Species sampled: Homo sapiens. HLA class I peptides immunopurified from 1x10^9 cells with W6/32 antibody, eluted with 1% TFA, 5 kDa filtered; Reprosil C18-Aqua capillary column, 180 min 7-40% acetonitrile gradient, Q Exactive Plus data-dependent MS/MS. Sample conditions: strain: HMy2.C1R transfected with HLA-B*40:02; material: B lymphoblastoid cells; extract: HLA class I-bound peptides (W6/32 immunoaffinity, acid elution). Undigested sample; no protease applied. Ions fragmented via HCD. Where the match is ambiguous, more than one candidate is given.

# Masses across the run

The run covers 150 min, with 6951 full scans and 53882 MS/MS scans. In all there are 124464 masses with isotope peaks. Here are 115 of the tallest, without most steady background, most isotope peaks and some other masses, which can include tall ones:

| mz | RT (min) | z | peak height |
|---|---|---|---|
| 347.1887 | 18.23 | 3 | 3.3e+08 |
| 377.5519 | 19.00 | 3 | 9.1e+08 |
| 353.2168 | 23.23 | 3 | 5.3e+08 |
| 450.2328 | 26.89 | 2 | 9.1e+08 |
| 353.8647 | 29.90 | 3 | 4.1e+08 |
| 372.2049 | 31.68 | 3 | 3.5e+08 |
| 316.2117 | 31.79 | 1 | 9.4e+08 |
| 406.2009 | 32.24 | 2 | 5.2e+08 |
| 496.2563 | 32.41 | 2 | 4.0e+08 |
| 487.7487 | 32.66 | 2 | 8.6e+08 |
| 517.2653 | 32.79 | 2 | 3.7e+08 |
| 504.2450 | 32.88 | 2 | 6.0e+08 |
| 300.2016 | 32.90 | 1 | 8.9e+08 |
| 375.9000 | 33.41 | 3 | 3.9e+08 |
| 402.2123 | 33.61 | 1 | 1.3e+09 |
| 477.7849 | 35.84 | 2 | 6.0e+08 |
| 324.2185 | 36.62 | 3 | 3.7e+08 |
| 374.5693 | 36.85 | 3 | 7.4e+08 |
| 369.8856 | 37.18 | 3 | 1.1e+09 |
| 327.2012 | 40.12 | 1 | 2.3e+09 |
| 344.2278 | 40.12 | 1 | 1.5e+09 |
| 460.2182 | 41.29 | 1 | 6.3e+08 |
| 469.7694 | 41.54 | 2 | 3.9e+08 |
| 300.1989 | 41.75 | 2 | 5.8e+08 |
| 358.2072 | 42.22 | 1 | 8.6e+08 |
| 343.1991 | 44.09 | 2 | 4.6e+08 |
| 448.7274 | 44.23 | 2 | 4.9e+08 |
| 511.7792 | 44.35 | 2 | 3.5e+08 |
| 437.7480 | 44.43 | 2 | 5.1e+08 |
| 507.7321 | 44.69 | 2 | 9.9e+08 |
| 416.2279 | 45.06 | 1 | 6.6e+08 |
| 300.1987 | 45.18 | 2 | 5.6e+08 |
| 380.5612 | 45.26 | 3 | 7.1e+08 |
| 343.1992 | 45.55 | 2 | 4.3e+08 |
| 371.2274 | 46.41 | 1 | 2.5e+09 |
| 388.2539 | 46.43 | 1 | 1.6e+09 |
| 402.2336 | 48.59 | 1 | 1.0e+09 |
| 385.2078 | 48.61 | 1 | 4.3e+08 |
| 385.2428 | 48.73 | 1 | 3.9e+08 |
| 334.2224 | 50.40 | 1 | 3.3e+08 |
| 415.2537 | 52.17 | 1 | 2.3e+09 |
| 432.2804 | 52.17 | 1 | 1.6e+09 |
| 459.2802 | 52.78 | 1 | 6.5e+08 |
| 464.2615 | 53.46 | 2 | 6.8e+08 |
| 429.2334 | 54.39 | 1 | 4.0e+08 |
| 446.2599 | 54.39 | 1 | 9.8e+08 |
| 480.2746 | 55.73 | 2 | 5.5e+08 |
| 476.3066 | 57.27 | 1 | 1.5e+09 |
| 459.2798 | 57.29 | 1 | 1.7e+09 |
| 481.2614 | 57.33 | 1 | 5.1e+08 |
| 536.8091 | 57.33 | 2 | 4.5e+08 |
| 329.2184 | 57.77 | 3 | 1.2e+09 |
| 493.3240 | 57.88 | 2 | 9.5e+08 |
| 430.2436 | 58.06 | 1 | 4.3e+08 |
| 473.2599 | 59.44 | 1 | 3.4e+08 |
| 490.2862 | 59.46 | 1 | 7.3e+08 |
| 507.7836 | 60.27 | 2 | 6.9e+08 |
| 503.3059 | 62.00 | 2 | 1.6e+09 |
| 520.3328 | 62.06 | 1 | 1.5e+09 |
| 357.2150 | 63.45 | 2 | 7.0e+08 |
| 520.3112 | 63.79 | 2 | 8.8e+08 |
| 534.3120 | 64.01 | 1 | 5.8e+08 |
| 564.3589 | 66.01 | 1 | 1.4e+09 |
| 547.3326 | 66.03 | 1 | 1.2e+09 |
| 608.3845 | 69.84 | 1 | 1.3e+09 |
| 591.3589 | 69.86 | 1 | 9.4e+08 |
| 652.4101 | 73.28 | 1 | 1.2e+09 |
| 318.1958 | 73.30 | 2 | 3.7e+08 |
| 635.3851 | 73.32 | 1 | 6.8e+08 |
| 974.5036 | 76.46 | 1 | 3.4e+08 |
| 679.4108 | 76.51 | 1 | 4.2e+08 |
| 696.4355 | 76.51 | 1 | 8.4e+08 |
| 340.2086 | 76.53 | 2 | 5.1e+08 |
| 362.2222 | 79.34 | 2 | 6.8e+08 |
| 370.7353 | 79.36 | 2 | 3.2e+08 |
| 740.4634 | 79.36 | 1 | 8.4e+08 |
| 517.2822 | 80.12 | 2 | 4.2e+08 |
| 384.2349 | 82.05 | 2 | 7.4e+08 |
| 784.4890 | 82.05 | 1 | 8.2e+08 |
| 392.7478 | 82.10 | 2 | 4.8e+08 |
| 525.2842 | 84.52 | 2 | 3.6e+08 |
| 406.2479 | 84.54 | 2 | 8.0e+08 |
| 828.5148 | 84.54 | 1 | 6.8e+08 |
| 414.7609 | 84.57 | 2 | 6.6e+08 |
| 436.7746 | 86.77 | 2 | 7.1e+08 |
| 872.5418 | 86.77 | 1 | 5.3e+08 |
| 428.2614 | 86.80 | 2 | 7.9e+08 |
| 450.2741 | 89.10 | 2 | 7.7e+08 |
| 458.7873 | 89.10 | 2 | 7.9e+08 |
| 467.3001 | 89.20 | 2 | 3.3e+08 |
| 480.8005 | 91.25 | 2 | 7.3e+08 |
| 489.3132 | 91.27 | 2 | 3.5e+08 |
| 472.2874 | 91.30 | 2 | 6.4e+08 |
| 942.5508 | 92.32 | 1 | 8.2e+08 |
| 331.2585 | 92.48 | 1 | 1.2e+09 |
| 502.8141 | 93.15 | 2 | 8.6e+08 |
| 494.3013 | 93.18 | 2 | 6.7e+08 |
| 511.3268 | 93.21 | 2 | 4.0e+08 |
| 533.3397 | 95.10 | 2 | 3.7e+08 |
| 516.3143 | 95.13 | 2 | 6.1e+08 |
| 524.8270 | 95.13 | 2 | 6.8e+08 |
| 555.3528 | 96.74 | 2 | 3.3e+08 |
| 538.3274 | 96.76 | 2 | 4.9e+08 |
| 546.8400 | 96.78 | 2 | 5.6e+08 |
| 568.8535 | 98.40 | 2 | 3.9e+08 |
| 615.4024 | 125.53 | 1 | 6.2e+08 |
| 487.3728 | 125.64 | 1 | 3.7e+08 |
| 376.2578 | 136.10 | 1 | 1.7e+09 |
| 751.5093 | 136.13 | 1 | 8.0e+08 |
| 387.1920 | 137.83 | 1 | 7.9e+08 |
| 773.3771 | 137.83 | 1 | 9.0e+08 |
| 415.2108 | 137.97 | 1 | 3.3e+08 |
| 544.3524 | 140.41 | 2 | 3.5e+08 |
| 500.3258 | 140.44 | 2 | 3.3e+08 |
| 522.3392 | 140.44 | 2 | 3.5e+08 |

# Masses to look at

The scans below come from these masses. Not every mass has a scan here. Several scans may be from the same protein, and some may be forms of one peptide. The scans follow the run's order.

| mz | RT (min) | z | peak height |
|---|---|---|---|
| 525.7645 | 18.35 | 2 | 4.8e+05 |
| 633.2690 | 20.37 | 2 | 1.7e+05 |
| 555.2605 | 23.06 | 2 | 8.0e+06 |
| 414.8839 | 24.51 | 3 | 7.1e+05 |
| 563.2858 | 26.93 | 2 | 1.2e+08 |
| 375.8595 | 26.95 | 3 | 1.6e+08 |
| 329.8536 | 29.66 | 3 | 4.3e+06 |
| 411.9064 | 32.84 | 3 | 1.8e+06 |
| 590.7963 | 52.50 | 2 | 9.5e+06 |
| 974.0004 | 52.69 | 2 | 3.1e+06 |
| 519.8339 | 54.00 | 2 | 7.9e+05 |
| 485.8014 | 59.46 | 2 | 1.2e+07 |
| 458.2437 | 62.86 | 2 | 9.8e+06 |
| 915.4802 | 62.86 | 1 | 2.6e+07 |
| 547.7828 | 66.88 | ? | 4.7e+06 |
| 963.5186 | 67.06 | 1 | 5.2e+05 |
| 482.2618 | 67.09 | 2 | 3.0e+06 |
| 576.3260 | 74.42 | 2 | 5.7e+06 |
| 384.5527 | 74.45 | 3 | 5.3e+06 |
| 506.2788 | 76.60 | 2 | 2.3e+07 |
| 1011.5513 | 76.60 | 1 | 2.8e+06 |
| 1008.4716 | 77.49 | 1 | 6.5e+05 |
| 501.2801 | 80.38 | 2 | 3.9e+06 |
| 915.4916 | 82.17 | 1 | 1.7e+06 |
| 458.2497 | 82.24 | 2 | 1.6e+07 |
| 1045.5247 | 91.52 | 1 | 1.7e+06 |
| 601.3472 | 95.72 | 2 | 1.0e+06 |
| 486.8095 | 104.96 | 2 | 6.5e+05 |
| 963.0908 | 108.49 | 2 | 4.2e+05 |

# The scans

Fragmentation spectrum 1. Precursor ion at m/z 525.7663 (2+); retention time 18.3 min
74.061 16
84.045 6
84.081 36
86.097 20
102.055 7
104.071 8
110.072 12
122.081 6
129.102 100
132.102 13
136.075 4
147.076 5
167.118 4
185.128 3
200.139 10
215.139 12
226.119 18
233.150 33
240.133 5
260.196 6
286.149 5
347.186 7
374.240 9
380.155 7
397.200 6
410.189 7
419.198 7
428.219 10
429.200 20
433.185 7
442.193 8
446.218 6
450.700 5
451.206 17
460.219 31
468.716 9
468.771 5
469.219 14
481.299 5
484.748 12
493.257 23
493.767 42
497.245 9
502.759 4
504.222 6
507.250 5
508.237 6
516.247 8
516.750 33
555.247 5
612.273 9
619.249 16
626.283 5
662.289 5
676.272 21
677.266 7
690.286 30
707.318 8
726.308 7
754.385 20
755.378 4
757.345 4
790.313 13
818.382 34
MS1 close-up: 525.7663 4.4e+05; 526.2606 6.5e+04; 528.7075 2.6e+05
Sequence: REM[Oxidation]GEAKTL (99%)
From: Protein furry homolog (FRY, Q5TBA9)
Fragment assignments: 74.06 imm. T | 84.05 imm. E-H2O | 84.08 imm. K-NH3 | 86.10 imm. L/I | 102.06 imm. E | 132.10 y(1) | 215.14 y(2)-H2O | 233.15 y(2) | 286.15 b(2) | 433.19 b(3) | 460.22 b(8)^2 | 493.77 precursor-CH4SO^2 | 555.25 b(5)-CH4SO | 619.25 b(5) | 662.29 a(6) | 690.29 b(6) | 754.39 b(7)-CH4SO | 818.38 b(7)
Another precursor seems to contribute: REM[Oxidation]AGDNKL/2 at m/z 525.26, with 260.20 y(2) | 374.24 y(3) | 504.22 b(4) | 676.27 b(6) | 790.31 b(7)

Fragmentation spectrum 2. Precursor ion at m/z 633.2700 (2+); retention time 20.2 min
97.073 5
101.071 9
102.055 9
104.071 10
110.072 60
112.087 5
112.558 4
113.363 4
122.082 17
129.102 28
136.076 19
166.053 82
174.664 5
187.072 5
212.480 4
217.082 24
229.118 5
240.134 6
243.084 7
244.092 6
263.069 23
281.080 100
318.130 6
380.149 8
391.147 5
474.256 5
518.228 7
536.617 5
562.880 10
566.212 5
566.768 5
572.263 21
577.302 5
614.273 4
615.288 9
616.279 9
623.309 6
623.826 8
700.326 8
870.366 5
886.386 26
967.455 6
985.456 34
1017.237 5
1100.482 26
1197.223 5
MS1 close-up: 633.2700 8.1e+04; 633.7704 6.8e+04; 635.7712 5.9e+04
Sequence: KENAEQGEVDM[Oxidation] (99%)
From: CD99 antigen (CD99, P14209)
Fragment assignments: 101.07 imm. Q | 102.06 imm. E | 166.05 y(1) | 187.07 GE internal | 217.08 y(2)-CH4SO | 229.12 EV internal | 240.13 b(2)-H2O | 244.09 EN internal | 263.07 y(2)-H2O | 281.08 y(2) | 380.15 y(3) | 566.21 y(5) | 572.26 b(5) | 700.33 b(6) | 886.39 b(8) | 967.46 b(9)-H2O | 985.46 b(9) | 1100.48 b(10)

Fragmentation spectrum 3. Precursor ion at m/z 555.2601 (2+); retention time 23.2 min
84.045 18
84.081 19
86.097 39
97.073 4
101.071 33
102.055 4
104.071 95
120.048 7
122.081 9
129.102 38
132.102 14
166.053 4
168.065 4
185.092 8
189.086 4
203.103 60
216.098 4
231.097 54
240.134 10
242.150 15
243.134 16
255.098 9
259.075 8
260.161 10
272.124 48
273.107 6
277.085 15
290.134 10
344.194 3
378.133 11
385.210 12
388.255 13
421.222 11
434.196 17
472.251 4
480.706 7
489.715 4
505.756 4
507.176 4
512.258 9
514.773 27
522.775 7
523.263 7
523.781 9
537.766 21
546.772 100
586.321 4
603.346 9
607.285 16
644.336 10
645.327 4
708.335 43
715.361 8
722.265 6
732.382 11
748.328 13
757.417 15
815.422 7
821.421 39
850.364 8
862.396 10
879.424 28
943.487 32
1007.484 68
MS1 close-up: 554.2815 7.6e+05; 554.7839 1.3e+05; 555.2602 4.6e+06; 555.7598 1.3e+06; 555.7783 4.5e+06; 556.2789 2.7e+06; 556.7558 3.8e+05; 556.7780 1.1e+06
Sequence: TEM[Oxidation]ESQKQL (99%)
From: Nucleolar protein 14 (NOP14, P78316)
Fragment assignments: 84.05 imm. E-H2O | 84.08 imm. K-NH3 | 86.10 imm. L/I | 101.07 imm. Q | 102.06 imm. E | 132.10 y(1) | 203.10 a(2) | 231.10 b(2) | 242.15 y(2)-H2O | 243.13 y(2)-NH3 | 260.16 y(2) | 344.19 SQK internal | 378.13 b(3) | 388.26 y(3) | 472.25 SQKQ internal | 480.71 b(8)-H2O^2 | 489.72 b(8)^2 | 507.18 b(4) | 523.26 precursor-CH4SO^2 | 586.32 y(5)-NH3 | 603.35 y(5) | 715.36 y(6)-NH3 | 722.27 b(6) | 732.38 y(6) | 815.42 y(7)-CH4SO | 850.36 b(7) | 862.40 y(7)-NH3 | 879.42 y(7)

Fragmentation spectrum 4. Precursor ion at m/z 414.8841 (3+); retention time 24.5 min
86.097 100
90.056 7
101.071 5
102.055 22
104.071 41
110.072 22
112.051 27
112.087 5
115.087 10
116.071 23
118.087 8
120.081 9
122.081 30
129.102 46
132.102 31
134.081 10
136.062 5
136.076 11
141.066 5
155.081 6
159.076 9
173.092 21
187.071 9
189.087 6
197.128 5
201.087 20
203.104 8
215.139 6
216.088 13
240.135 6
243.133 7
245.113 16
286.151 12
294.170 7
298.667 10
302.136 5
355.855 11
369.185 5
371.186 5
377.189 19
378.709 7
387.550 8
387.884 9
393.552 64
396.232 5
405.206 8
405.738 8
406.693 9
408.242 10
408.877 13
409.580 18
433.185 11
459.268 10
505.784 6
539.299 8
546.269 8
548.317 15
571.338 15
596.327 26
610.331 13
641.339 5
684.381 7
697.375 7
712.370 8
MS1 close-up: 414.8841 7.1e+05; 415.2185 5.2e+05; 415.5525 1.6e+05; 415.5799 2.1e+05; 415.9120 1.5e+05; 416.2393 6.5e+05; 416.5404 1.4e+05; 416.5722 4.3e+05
Sequence: REM[Oxidation]LTHRNGL (99%)
From: Hypoxia-inducible factor 1-alpha (HIF1A, Q16665)
Fragment assignments: 86.10 imm. L/I | 102.06 imm. E | 110.07 imm. H | 112.09 imm. R-NH3 | 132.10 y(1) | 286.15 b(2) | 298.67 y(5)^2 | 393.55 precursor-CH4SO^3 | 408.88 precursor-H2O^3 | 433.19 b(3) | 459.27 y(4) | 546.27 b(4) | 596.33 y(5) | 697.38 y(6)

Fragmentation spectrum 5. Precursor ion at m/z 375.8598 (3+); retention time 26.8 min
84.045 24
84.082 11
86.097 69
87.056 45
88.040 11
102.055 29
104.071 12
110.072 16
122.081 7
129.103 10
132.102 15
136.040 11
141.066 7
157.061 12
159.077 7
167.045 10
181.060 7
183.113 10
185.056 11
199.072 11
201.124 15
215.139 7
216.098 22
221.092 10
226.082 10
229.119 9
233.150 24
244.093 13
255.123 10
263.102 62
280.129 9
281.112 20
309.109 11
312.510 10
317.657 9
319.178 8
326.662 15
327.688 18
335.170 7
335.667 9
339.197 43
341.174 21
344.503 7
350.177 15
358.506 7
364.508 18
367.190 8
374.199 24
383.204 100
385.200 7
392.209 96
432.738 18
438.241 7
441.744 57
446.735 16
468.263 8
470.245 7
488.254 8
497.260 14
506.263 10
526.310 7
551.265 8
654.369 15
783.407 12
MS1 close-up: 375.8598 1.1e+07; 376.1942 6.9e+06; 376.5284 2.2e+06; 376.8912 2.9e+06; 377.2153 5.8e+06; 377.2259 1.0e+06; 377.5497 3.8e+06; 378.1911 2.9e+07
Sequence: NEVEQRHTL (99%)
From: Nucleoprotein TPR (TPR, P12270)
Fragment assignments: 84.05 imm. E-H2O | 86.10 imm. L/I | 87.06 a(1) | 102.06 imm. E | 110.07 imm. H | 132.10 y(1) | 201.12 EV-CO internal | 215.14 y(2)-H2O | 216.10 a(2) | 226.08 b(2)-H2O | 229.12 EV internal | 233.15 y(2) | 244.09 b(2) | 319.18 y(5)-NH3^2 | 327.69 y(5)^2 | 383.20 y(6)-H2O^2 | 392.21 y(6)^2 | 432.74 y(7)-H2O^2 | 441.74 y(7)^2 | 497.26 y(8)-H2O^2 | 506.26 y(8)^2 | 526.31 y(4) | 551.27 EQRH internal | 654.37 y(5) | 783.41 y(6)

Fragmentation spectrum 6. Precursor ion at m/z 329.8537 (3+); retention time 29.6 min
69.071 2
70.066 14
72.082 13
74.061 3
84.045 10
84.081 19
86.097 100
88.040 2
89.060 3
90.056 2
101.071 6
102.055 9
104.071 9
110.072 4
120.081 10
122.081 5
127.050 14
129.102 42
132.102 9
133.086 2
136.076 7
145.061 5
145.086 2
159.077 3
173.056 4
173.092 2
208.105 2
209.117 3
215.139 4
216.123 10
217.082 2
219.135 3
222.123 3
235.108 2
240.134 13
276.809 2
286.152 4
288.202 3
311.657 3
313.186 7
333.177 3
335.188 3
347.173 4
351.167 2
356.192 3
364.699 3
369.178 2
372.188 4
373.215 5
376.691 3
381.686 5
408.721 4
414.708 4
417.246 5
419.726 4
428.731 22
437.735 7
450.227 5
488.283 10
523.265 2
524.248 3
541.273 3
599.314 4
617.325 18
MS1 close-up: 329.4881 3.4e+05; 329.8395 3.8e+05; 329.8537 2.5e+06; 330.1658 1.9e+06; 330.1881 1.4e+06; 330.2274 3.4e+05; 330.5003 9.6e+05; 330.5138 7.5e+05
Sequence: LEKEAERL (98%)
From: ATP-binding cassette sub-family F member 2 (ABCF2, Q9UG63) (or a close relative)
Fragment assignments: 84.05 imm. E-H2O | 84.08 imm. K-NH3 | 86.10 imm. L/I | 102.06 imm. E | 132.10 y(1) | 215.14 a(2) | 286.15 ER internal | 288.20 y(2) | 364.70 y(6)-NH3^2 | 373.22 y(6)^2 | 417.25 y(3) | 419.73 b(7)-H2O^2 | 428.73 b(7)^2 | 437.74 y(7)^2 | 488.28 y(4) | 599.31 y(5)-H2O | 617.33 y(5)

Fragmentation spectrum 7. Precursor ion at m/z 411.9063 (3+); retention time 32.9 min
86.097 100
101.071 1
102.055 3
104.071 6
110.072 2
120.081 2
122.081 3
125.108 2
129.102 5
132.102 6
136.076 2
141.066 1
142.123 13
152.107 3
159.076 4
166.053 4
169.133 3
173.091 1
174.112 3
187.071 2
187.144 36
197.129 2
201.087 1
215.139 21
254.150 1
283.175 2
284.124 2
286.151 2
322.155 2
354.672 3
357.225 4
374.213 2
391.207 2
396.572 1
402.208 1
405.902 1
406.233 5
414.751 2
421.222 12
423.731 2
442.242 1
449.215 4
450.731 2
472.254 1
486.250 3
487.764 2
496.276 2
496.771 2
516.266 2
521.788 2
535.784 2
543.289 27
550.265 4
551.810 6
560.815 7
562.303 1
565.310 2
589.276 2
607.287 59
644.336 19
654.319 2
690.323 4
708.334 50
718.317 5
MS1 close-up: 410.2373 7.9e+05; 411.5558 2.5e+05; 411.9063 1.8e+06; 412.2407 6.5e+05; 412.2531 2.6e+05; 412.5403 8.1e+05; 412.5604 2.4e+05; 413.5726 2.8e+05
Sequence: REYLQRQKL (98%)
From: tRNA wybutosine-synthesizing protein 2 homolog (TRMT12, Q53H54)
Fragment assignments: 86.10 imm. L/I | 101.07 imm. Q | 102.06 imm. E | 132.10 y(1) | 136.08 imm. Y | 286.15 b(2) | 405.90 precursor-H2O^3 | 406.23 precursor-NH3^3 | 421.22 a(3) | 423.73 b(6)^2 | 449.22 b(3) | 487.76 b(7)^2 | 551.81 b(8)^2 | 562.30 b(4)

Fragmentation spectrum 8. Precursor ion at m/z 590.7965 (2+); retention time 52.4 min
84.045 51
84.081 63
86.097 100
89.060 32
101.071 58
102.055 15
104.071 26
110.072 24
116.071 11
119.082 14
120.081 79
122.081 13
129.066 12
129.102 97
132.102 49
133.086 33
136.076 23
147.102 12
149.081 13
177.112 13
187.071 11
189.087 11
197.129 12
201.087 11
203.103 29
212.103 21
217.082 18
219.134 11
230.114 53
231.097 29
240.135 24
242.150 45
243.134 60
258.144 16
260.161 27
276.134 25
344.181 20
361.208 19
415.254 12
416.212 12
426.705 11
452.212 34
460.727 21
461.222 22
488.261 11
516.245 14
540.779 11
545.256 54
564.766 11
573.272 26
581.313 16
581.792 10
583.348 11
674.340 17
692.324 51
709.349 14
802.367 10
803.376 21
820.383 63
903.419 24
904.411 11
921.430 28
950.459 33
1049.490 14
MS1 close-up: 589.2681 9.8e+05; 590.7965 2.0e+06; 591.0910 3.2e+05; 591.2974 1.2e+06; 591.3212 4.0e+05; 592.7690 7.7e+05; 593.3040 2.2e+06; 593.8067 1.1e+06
Sequence: KESAEFQTQL (99%)
From: Nucleoprotein TPR (TPR, P12270)
Fragment assignments: 84.05 imm. E-H2O | 84.08 imm. K-NH3 | 86.10 imm. L/I | 101.07 imm. Q | 102.06 imm. E | 120.08 imm. F | 132.10 y(1) | 189.09 ES-CO internal | 201.09 AE internal | 212.10 QT-H2O internal | 217.08 ES internal | 230.11 QT internal | 240.14 b(2)-H2O | 242.15 y(2)-H2O | 243.13 y(2)-NH3 | 258.14 b(2) | 260.16 y(2) | 276.13 FQ internal | 344.18 y(3)-NH3 | 361.21 y(3) | 416.21 b(4) | 452.21 b(8)-H2O^2 | 461.22 b(8)^2 | 516.25 b(9)-H2O^2 | 545.26 b(5) | 581.79 precursor-H2O^2 | 692.32 b(6) | 802.37 b(7)-H2O | 820.38 b(7) | 903.42 b(8)-H2O | 904.41 b(8)-NH3 | 921.43 b(8) | 1049.49 b(9)

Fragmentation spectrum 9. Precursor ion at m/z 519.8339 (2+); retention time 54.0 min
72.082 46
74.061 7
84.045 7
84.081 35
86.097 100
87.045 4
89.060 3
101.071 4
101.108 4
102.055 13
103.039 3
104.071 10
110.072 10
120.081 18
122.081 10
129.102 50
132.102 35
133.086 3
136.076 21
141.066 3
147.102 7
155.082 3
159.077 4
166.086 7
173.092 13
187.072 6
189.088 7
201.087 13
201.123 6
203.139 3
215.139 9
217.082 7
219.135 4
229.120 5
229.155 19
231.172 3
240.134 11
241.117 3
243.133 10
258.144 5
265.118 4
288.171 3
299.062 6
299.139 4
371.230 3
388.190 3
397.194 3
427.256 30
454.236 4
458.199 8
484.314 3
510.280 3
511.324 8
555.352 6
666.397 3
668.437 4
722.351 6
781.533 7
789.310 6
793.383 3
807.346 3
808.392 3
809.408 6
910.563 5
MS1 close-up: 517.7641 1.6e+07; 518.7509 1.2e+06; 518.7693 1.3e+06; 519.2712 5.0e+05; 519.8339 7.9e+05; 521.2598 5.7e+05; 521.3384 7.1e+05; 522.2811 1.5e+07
Sequence: KELIKPPTI (99%)
From: AP-3 complex subunit mu-1 (AP3M1, Q9Y2T2) (or a close relative)
Fragment assignments: 74.06 imm. T | 84.05 imm. E-H2O | 84.08 imm. K-NH3 | 86.10 imm. L/I | 101.11 a(1) | 102.06 imm. E | 132.10 y(1) | 215.14 y(2)-H2O | 240.13 b(2)-H2O | 241.12 b(2)-NH3 | 258.14 b(2) | 371.23 b(3) | 427.26 y(4) | 484.31 b(4) | 511.32 precursor-NH3^2 | 555.35 y(5) | 668.44 y(6) | 910.56 y(8)

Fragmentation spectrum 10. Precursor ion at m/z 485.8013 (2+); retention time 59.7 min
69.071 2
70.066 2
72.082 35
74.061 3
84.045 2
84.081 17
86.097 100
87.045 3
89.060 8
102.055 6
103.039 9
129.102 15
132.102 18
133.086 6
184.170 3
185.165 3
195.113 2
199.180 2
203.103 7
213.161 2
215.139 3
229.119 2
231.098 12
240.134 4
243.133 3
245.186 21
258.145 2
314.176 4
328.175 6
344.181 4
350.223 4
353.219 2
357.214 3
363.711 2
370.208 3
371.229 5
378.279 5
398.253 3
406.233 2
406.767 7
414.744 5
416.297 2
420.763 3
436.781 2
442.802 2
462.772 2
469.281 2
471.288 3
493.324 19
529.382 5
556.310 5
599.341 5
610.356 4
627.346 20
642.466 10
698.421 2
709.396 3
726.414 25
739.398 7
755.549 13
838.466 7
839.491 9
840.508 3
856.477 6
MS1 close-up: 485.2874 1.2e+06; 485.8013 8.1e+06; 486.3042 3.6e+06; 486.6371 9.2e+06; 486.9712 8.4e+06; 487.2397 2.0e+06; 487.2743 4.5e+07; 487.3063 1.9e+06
Sequence: KEVAQAVLL (99%)
From: Serine palmitoyltransferase 1 (SPTLC1, O15269)
Fragment assignments: 72.08 imm. V | 84.05 imm. E-H2O | 84.08 imm. K-NH3 | 86.10 imm. L/I | 102.06 imm. E | 132.10 y(1) | 185.17 VL-CO internal | 213.16 VL internal | 229.12 EV internal | 240.13 b(2)-H2O | 245.19 y(2) | 258.15 b(2) | 314.18 b(6)^2 | 357.21 b(3) | 363.71 b(7)^2 | 370.21 VAQA internal | 556.31 b(5) | 627.35 b(6) | 698.42 a(7) | 726.41 b(7) | 839.49 b(8)

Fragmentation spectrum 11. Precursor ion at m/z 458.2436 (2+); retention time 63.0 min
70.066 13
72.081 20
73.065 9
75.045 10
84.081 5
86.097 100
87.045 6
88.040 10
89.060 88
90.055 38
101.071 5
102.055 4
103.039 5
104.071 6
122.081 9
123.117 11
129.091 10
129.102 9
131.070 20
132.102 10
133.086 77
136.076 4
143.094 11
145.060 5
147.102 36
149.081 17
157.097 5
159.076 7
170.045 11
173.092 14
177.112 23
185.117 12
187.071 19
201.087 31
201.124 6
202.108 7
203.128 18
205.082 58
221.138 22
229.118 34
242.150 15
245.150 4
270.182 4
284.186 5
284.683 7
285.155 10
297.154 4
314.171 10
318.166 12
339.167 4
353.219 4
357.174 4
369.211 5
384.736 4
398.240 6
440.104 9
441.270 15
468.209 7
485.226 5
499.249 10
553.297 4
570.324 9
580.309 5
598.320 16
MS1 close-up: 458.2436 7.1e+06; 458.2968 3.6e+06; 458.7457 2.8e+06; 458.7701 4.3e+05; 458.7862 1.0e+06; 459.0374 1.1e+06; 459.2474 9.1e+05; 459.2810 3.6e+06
Sequence: AEIQGVIDA (99%)
From: AP-3 complex subunit mu-1 (AP3M1, Q9Y2T2) (or a close relative)
Fragment assignments: 72.08 imm. V | 86.10 imm. L/I | 88.04 imm. D | 90.06 y(1) | 101.07 imm. Q | 102.06 imm. E | 173.09 a(2) | 187.07 y(2)-H2O | 201.09 b(2) | 205.08 y(2) | 270.18 GVI internal | 285.16 QGV internal | 314.17 b(3) | 318.17 y(3) | 398.24 IQGV internal | 499.25 b(5) | 570.32 a(6) | 580.31 b(6)-H2O | 598.32 b(6)

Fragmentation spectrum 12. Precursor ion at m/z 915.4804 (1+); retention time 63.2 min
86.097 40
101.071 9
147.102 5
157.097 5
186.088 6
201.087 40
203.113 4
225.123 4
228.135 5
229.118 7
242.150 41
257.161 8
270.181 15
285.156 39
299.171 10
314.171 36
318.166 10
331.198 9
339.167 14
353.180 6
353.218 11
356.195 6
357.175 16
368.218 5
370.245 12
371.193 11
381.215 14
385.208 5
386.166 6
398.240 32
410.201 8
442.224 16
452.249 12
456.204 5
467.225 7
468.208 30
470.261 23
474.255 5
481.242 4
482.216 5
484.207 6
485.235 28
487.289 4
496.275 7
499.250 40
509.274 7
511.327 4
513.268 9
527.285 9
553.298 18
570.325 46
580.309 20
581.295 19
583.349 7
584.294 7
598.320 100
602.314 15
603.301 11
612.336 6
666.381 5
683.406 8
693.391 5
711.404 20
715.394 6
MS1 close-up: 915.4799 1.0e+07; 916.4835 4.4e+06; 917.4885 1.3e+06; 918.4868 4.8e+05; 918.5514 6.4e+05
Same neutral mass as scan 11, in a different charge state and at about the same time. The peaks in common include scan 11's b(2), b(3), b(5), b(6) and y(3).
Sequence: AEIQGVIDA (99%)
From: AP-3 complex subunit mu-1 (AP3M1, Q9Y2T2) (or a close relative)
Fragment assignments: 86.10 imm. L/I | 101.07 imm. Q | 157.10 GV internal | 186.09 QG internal | 201.09 b(2) | 229.12 ID internal | 242.15 IQ internal | 270.18 GVI internal | 285.16 QGV internal | 299.17 IQG internal | 314.17 b(3) | 318.17 y(3) | 353.18 EIQ-H2O internal | 371.19 EIQ internal | 385.21 GVID internal | 398.24 IQGV internal | 474.26 y(5) | 481.24 b(5)-H2O | 499.25 b(5) | 570.33 a(6) | 580.31 b(6)-H2O | 581.30 b(6)-NH3 | 598.32 b(6) | 602.31 y(6) | 683.41 a(7) | 693.39 b(7)-H2O | 711.40 b(7) | 715.39 y(7)

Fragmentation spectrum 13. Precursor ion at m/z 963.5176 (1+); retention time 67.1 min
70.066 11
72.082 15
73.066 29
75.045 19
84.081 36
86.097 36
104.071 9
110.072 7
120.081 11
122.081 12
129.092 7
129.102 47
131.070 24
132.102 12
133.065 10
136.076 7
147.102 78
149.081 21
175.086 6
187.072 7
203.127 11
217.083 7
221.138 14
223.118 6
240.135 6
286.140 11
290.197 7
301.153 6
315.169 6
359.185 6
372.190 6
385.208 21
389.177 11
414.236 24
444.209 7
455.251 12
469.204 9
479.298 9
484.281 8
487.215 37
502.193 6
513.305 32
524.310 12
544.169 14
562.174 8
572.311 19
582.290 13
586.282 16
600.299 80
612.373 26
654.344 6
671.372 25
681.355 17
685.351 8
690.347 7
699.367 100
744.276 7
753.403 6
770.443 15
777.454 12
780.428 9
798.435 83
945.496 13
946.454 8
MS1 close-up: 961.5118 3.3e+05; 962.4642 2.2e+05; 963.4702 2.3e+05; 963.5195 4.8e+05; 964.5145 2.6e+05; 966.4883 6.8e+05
Sequence: GEKGDIVVF (99%)
From: Putative pre-mRNA-splicing factor ATP-dependent RNA helicase DHX32 (DHX32, Q7L7V1)
Fragment assignments: 72.08 imm. V | 84.08 imm. K-NH3 | 86.10 imm. L/I | 120.08 imm. F | 187.07 b(2) | 286.14 GDI internal | 301.15 KGD internal | 315.17 b(3) | 372.19 b(4) | 385.21 GDIV internal | 414.24 KGDI internal | 469.20 b(5)-H2O | 487.22 b(5) | 582.29 b(6)-H2O | 600.30 b(6) | 671.37 a(7) | 681.36 b(7)-H2O | 699.37 b(7) | 770.44 a(8) | 777.45 y(7) | 780.43 b(8)-H2O | 798.44 b(8) | 945.50 precursor-H2O

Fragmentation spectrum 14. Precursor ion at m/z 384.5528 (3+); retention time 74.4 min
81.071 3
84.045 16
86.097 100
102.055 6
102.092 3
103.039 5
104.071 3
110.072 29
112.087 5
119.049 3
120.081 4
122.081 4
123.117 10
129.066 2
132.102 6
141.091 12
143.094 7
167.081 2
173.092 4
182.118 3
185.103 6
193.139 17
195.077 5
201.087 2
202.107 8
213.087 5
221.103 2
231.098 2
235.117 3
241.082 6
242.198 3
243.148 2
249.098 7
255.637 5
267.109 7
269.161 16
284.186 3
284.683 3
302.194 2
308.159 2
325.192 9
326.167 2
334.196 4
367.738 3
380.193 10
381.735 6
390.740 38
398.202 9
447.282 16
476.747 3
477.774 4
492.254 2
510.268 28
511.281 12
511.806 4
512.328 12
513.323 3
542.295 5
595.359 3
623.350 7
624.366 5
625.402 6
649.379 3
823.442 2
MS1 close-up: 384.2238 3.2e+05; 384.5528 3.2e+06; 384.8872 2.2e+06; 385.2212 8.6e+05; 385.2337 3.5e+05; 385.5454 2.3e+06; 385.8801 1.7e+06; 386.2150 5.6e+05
Sequence: EEIRILEHL (99%)
From: Dual specificity tyrosine-phosphorylation-regulated kinase 2 (DYRK2, Q92630) (or a close relative)
Fragment assignments: 84.05 imm. E-H2O | 86.10 imm. L/I | 102.06 a(1) | 110.07 imm. H | 112.09 imm. R-NH3 | 132.10 y(1) | 231.10 a(2) | 241.08 b(2)-H2O | 249.10 EH-H2O internal | 255.64 b(4)-H2O^2 | 267.11 EH internal | 269.16 y(2) | 380.19 y(3)-H2O | 381.74 y(6)-H2O^2 | 390.74 y(6)^2 | 398.20 y(3) | 447.28 y(7)^2 | 510.27 b(4)-H2O | 511.28 y(4) | 511.81 y(8)^2 | 623.35 b(5)-H2O | 624.37 y(5)

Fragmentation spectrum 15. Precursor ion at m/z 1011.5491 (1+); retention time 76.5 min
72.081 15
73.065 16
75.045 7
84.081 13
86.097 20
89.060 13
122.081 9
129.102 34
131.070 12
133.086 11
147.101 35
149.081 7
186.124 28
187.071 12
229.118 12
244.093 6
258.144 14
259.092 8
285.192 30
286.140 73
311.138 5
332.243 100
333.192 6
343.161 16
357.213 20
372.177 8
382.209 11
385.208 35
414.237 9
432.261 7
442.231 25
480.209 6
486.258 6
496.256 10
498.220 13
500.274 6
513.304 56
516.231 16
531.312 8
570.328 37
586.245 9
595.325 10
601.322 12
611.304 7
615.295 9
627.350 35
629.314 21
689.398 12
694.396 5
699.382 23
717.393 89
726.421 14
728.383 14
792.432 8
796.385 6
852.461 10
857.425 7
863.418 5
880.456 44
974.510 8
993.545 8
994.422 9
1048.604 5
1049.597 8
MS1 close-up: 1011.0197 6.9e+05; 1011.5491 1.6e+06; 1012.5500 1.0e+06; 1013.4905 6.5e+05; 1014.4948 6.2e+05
Sequence: GEVVGKFYL (99%)
From: Thimet oligopeptidase (THOP1, P52888)
Fragment assignments: 72.08 imm. V | 84.08 imm. K-NH3 | 86.10 imm. L/I | 187.07 b(2) | 258.14 a(3) | 285.19 VGK internal | 286.14 b(3) | 333.19 GKF internal | 357.21 a(4) | 385.21 b(4) | 414.24 a(5) | 432.26 VGKF internal | 442.23 b(5) | 496.26 GKFY internal | 570.33 b(6) | 627.35 y(5) | 689.40 a(7) | 699.38 b(7)-H2O | 717.39 b(7) | 726.42 y(6) | 852.46 a(8) | 880.46 b(8) | 993.55 precursor-H2O

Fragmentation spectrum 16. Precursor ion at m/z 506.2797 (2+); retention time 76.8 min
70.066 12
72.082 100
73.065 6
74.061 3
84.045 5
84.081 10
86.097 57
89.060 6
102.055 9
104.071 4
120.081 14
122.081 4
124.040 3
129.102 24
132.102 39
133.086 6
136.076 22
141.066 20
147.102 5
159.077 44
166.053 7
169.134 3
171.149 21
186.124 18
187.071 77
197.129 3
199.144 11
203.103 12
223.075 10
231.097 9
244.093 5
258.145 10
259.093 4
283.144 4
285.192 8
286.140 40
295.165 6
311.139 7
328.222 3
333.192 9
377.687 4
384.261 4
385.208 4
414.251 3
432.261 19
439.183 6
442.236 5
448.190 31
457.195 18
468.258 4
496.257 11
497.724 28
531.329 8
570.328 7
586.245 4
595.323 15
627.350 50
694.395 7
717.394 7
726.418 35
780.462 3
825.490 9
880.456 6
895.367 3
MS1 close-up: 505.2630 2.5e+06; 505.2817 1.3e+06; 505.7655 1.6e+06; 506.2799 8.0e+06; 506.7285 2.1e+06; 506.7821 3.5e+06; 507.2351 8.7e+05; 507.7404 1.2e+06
The same neutral mass as scan 15, in a different charge state and at about the same time. The peaks in common include scan 15's b(2), b(3), b(4), b(6), b(7), b(8), y(5) and y(6).
Sequence: GEVVGKFYL (99%)
From: Thimet oligopeptidase (THOP1, P52888)
Fragment assignments: 72.08 imm. V | 84.05 imm. E-H2O | 84.08 imm. K-NH3 | 86.10 imm. L/I | 102.06 imm. E | 120.08 imm. F | 132.10 y(1) | 136.08 imm. Y | 159.08 a(2) | 171.15 VV-CO internal | 186.12 GK internal | 187.07 b(2) | 199.14 VV internal | 258.15 a(3) | 283.14 FY-CO internal | 285.19 VGK internal | 286.14 b(3) | 295.17 y(2) | 311.14 FY internal | 333.19 GKF internal | 384.26 VVGK internal | 385.21 b(4) | 432.26 VGKF internal | 496.26 GKFY internal | 570.33 b(6) | 627.35 y(5) | 717.39 b(7) | 726.42 y(6) | 825.49 y(7) | 880.46 b(8)

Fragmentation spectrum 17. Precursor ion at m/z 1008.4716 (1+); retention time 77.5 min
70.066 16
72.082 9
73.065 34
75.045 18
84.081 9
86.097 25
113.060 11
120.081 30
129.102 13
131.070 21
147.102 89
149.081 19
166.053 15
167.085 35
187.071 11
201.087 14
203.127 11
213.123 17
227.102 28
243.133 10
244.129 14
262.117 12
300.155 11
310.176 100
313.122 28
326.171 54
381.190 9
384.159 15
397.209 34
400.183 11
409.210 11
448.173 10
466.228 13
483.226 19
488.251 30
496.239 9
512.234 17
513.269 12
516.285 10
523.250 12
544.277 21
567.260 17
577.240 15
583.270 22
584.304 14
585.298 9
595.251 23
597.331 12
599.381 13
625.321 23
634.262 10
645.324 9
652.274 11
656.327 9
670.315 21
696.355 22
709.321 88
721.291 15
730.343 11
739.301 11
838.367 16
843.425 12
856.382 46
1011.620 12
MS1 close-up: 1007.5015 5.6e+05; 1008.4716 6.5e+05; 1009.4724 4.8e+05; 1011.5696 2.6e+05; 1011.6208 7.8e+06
Sequence: GEIPEVAFM[Oxidation] (99%)
From: Nuclear RNA export factor 1 (NXF1, Q9UBU9)
Fragment assignments: 70.07 imm. P | 72.08 imm. V | 86.10 imm. L/I | 120.08 imm. F | 166.05 y(1) | 187.07 b(2) | 300.16 b(3) | 313.12 y(2) | 326.17 PEV internal | 384.16 y(3) | 397.21 b(4) | 483.23 y(4) | 544.28 PEVAF internal | 625.32 b(6) | 645.32 y(6)-CH4SO | 696.36 b(7) | 709.32 y(6) | 843.43 b(8)

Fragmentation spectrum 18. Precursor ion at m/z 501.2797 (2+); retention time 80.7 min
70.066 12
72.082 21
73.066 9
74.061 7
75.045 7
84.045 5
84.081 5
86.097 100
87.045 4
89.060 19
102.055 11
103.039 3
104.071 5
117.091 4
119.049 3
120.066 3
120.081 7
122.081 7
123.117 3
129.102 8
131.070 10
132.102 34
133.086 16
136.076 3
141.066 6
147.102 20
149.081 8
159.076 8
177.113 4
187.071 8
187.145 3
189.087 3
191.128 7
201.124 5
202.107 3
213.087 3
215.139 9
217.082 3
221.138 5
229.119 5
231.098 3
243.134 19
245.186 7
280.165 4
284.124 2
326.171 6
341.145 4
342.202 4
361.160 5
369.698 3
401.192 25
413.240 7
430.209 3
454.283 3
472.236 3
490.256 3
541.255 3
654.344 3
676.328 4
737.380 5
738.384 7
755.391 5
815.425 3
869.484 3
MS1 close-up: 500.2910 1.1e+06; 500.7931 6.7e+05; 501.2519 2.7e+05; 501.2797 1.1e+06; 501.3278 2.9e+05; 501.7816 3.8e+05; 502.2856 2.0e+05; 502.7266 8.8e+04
Sequence: LEVAVAGTEL (95%)
From: U3 small nucleolar RNA-associated protein 6 homolog (UTP6, Q9NYH9)
Fragment assignments: 72.08 imm. V | 74.06 imm. T | 84.05 imm. E-H2O | 86.10 imm. L/I | 102.06 imm. E | 132.10 y(1) | 215.14 a(2) | 243.13 b(2) | 342.20 b(3) | 413.24 b(4) | 472.24 y(5)-H2O | 490.26 y(5)

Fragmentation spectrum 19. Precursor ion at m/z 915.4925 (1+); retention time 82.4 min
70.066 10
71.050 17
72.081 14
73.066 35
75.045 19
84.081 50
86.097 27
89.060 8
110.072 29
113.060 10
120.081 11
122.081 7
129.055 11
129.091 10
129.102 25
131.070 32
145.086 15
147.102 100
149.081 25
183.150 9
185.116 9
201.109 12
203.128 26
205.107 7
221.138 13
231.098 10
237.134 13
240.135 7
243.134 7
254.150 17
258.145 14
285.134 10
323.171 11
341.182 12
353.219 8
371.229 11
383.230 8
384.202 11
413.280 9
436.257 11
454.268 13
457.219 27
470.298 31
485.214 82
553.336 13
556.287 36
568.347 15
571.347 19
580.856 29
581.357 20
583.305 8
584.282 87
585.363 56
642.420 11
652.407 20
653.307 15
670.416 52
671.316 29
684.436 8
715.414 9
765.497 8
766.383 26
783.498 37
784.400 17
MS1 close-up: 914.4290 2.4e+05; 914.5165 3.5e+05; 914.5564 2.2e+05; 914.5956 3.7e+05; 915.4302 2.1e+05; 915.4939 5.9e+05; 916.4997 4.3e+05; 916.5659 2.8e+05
Sequence: AEFHVSLL (99%)
From: U3 small nucleolar RNA-associated protein 6 homolog (UTP6, Q9NYH9)
Fragment assignments: 72.08 imm. V | 86.10 imm. L/I | 110.07 imm. H | 120.08 imm. F | 384.20 FHV internal | 413.28 y(4)-H2O | 457.22 a(4) | 485.21 b(4) | 556.29 a(5) | 568.35 y(5) | 584.28 b(5) | 653.31 b(6)-H2O | 671.32 b(6) | 715.41 y(6) | 766.38 b(7)-H2O | 784.40 b(7)

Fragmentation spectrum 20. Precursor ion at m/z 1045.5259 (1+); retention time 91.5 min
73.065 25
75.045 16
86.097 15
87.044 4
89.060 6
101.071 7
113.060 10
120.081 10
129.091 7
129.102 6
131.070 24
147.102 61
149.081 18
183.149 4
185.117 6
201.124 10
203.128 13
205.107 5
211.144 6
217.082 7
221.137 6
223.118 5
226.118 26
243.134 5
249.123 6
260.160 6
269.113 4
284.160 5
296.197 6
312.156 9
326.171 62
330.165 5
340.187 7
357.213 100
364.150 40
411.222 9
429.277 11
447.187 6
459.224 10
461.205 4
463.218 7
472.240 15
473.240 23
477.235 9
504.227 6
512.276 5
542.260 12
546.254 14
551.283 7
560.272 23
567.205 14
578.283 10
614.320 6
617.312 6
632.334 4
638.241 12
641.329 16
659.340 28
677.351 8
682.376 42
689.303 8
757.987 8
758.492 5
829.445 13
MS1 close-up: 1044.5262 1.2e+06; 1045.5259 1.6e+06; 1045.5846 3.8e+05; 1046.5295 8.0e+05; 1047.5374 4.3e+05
Sequence: SEFPLDPQL (99%)
From: Putative pre-mRNA-splicing factor ATP-dependent RNA helicase DHX32 (DHX32, Q7L7V1)
Fragment assignments: 86.10 imm. L/I | 101.07 imm. Q | 120.08 imm. F | 217.08 b(2) | 260.16 y(2) | 326.17 PLD internal | 357.21 y(3) | 364.15 b(3) | 461.21 b(4) | 472.24 y(4) | 473.24 FPLD internal | 551.28 PLDPQ internal | 682.38 y(6) | 829.45 y(7)

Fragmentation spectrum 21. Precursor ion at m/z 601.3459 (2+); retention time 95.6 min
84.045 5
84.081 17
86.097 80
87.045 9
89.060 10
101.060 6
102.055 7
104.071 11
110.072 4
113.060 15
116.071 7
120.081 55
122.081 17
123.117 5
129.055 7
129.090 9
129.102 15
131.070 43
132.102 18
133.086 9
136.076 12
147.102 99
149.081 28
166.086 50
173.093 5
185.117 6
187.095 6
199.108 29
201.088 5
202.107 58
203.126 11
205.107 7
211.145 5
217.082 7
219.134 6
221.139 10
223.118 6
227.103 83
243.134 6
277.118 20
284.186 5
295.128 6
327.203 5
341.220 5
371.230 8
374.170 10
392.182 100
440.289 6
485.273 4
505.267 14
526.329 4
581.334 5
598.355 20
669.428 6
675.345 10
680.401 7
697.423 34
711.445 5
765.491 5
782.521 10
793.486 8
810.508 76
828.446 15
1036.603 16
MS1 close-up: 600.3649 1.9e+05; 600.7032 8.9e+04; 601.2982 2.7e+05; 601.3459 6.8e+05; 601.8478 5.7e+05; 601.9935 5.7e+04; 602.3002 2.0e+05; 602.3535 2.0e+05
Sequence: KELNIVLPEF (99%)
From: Centromere protein U (CENPU, Q71F23)
Fragment assignments: 84.05 imm. E-H2O | 84.08 imm. K-NH3 | 86.10 imm. L/I | 102.06 imm. E | 120.08 imm. F | 166.09 y(1) | 199.11 PE-CO internal | 211.15 LP internal | 227.10 PE internal | 243.13 EL internal | 277.12 y(2)-H2O | 295.13 y(2) | 327.20 NIV internal | 341.22 LNI internal | 371.23 b(3) | 374.17 y(3)-H2O | 392.18 y(3) | 440.29 LNIV internal | 485.27 b(4) | 505.27 y(4) | 581.33 b(5)-NH3 | 598.36 b(5) | 669.43 a(6) | 680.40 b(6)-NH3 | 697.42 b(6) | 793.49 b(7)-NH3 | 810.51 b(7) | 1036.60 b(9)

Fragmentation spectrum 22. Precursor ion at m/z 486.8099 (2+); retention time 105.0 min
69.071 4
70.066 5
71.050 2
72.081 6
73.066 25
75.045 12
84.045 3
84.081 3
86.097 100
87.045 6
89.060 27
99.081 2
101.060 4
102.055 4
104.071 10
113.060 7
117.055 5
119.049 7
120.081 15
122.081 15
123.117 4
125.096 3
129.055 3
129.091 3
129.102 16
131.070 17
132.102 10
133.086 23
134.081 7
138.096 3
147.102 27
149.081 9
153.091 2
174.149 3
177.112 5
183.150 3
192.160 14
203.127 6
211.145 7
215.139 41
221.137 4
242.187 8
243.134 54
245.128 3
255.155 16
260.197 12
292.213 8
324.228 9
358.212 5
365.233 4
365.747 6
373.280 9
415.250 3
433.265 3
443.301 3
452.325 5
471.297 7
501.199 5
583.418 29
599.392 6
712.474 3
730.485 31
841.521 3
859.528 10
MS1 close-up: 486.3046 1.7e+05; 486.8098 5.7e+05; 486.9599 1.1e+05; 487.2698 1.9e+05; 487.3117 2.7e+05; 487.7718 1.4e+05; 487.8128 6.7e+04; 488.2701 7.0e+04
Sequence: IEFPILKL (99%)
From: ERI1 exoribonuclease 3 (ERI3, O43414)
Fragment assignments: 70.07 imm. P | 84.05 imm. E-H2O | 84.08 imm. K-NH3 | 86.10 imm. L/I | 102.06 imm. E | 120.08 imm. F | 132.10 y(1) | 183.15 PI-CO internal | 211.15 PI internal | 215.14 a(2) | 242.19 y(2)-H2O | 243.13 b(2) | 245.13 FP internal | 260.20 y(2) | 292.21 y(5)^2 | 324.23 PIL internal | 358.21 FPI internal | 365.75 y(6)^2 | 373.28 y(3) | 452.33 PILK internal | 471.30 FPIL internal | 583.42 y(5) | 730.49 y(6) | 841.52 b(7) | 859.53 y(7)

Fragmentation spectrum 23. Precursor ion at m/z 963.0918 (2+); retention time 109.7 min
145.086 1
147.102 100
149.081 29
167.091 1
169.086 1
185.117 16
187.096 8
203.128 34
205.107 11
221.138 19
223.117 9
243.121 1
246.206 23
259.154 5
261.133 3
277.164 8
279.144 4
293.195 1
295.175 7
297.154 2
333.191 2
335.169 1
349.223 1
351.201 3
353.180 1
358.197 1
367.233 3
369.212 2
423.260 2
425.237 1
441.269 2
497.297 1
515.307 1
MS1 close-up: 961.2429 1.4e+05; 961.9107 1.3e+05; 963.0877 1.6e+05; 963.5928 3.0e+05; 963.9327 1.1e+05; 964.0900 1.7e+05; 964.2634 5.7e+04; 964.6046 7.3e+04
Sequence: not identified

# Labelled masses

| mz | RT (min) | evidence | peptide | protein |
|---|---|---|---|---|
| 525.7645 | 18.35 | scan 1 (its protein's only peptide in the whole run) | REM[Oxidation]GEAKTL | FRY (rests on one peptide) |
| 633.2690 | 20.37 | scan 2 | KENAEQGEVDM[Oxidation] | CD99 |
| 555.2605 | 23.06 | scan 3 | TEM[Oxidation]ESQKQL | NOP14 |
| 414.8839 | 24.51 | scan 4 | REM[Oxidation]LTHRNGL | HIF1A |
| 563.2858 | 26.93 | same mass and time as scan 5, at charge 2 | NEVEQRHTL | TPR |
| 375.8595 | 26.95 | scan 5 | NEVEQRHTL | TPR |
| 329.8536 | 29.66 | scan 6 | LEKEAERL | ABCF2 (or a close relative) |
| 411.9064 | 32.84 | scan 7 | REYLQRQKL | TRMT12 |
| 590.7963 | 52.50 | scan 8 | KESAEFQTQL | TPR |
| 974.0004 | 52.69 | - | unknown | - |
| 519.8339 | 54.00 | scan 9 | KELIKPPTI | AP3M1 (or a close relative) |
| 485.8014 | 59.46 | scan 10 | KEVAQAVLL | SPTLC1 |
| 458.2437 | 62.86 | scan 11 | AEIQGVIDA | AP3M1 (or a close relative) |
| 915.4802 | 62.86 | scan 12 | AEIQGVIDA | AP3M1 (or a close relative) |
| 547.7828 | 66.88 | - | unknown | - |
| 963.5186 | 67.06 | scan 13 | GEKGDIVVF | DHX32 |
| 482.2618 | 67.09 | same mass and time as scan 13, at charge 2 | GEKGDIVVF | DHX32 |
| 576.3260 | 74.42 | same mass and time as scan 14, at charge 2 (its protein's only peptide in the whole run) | EEIRILEHL | DYRK2 (or a close relative) (rests on one peptide) |
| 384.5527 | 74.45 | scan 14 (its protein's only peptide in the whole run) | EEIRILEHL | DYRK2 (or a close relative) (rests on one peptide) |
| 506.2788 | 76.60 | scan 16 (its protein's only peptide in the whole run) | GEVVGKFYL | THOP1 (rests on one peptide) |
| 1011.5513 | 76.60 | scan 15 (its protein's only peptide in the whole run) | GEVVGKFYL | THOP1 (rests on one peptide) |
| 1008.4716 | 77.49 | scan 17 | GEIPEVAFM[Oxidation] | NXF1 |
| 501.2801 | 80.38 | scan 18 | LEVAVAGTEL | UTP6 |
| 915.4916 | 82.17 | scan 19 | AEFHVSLL | UTP6 |
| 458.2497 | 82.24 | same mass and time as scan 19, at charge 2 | AEFHVSLL | UTP6 |
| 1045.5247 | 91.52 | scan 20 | SEFPLDPQL | DHX32 |
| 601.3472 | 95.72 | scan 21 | KELNIVLPEF | CENPU |
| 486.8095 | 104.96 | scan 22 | IEFPILKL | ERI3 |
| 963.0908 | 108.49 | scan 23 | unknown | - |

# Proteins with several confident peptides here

- Scans 5 and 8: 2 peptides of Nucleoprotein TPR (TPR, P12270). These scans cover residues 857-865 and 995-1004 of its 2363 residues.
- Scans 9, 11 and 12: 2 peptides of AP-3 complex subunit mu-1 (AP3M1, Q9Y2T2). These scans cover residues 131-139 and 200-208 of its 418 residues. Each could also come from a close relative.
- Scans 13 and 20: 2 peptides of Putative pre-mRNA-splicing factor ATP-dependent RNA helicase DHX32 (DHX32, Q7L7V1). These scans cover residues 270-278 and 482-490 of its 743 residues.
- Scans 18 and 19: 2 peptides of U3 small nucleolar RNA-associated protein 6 homolog (UTP6, Q9NYH9). These scans cover residues 236-243 and 389-398 of its 597 residues.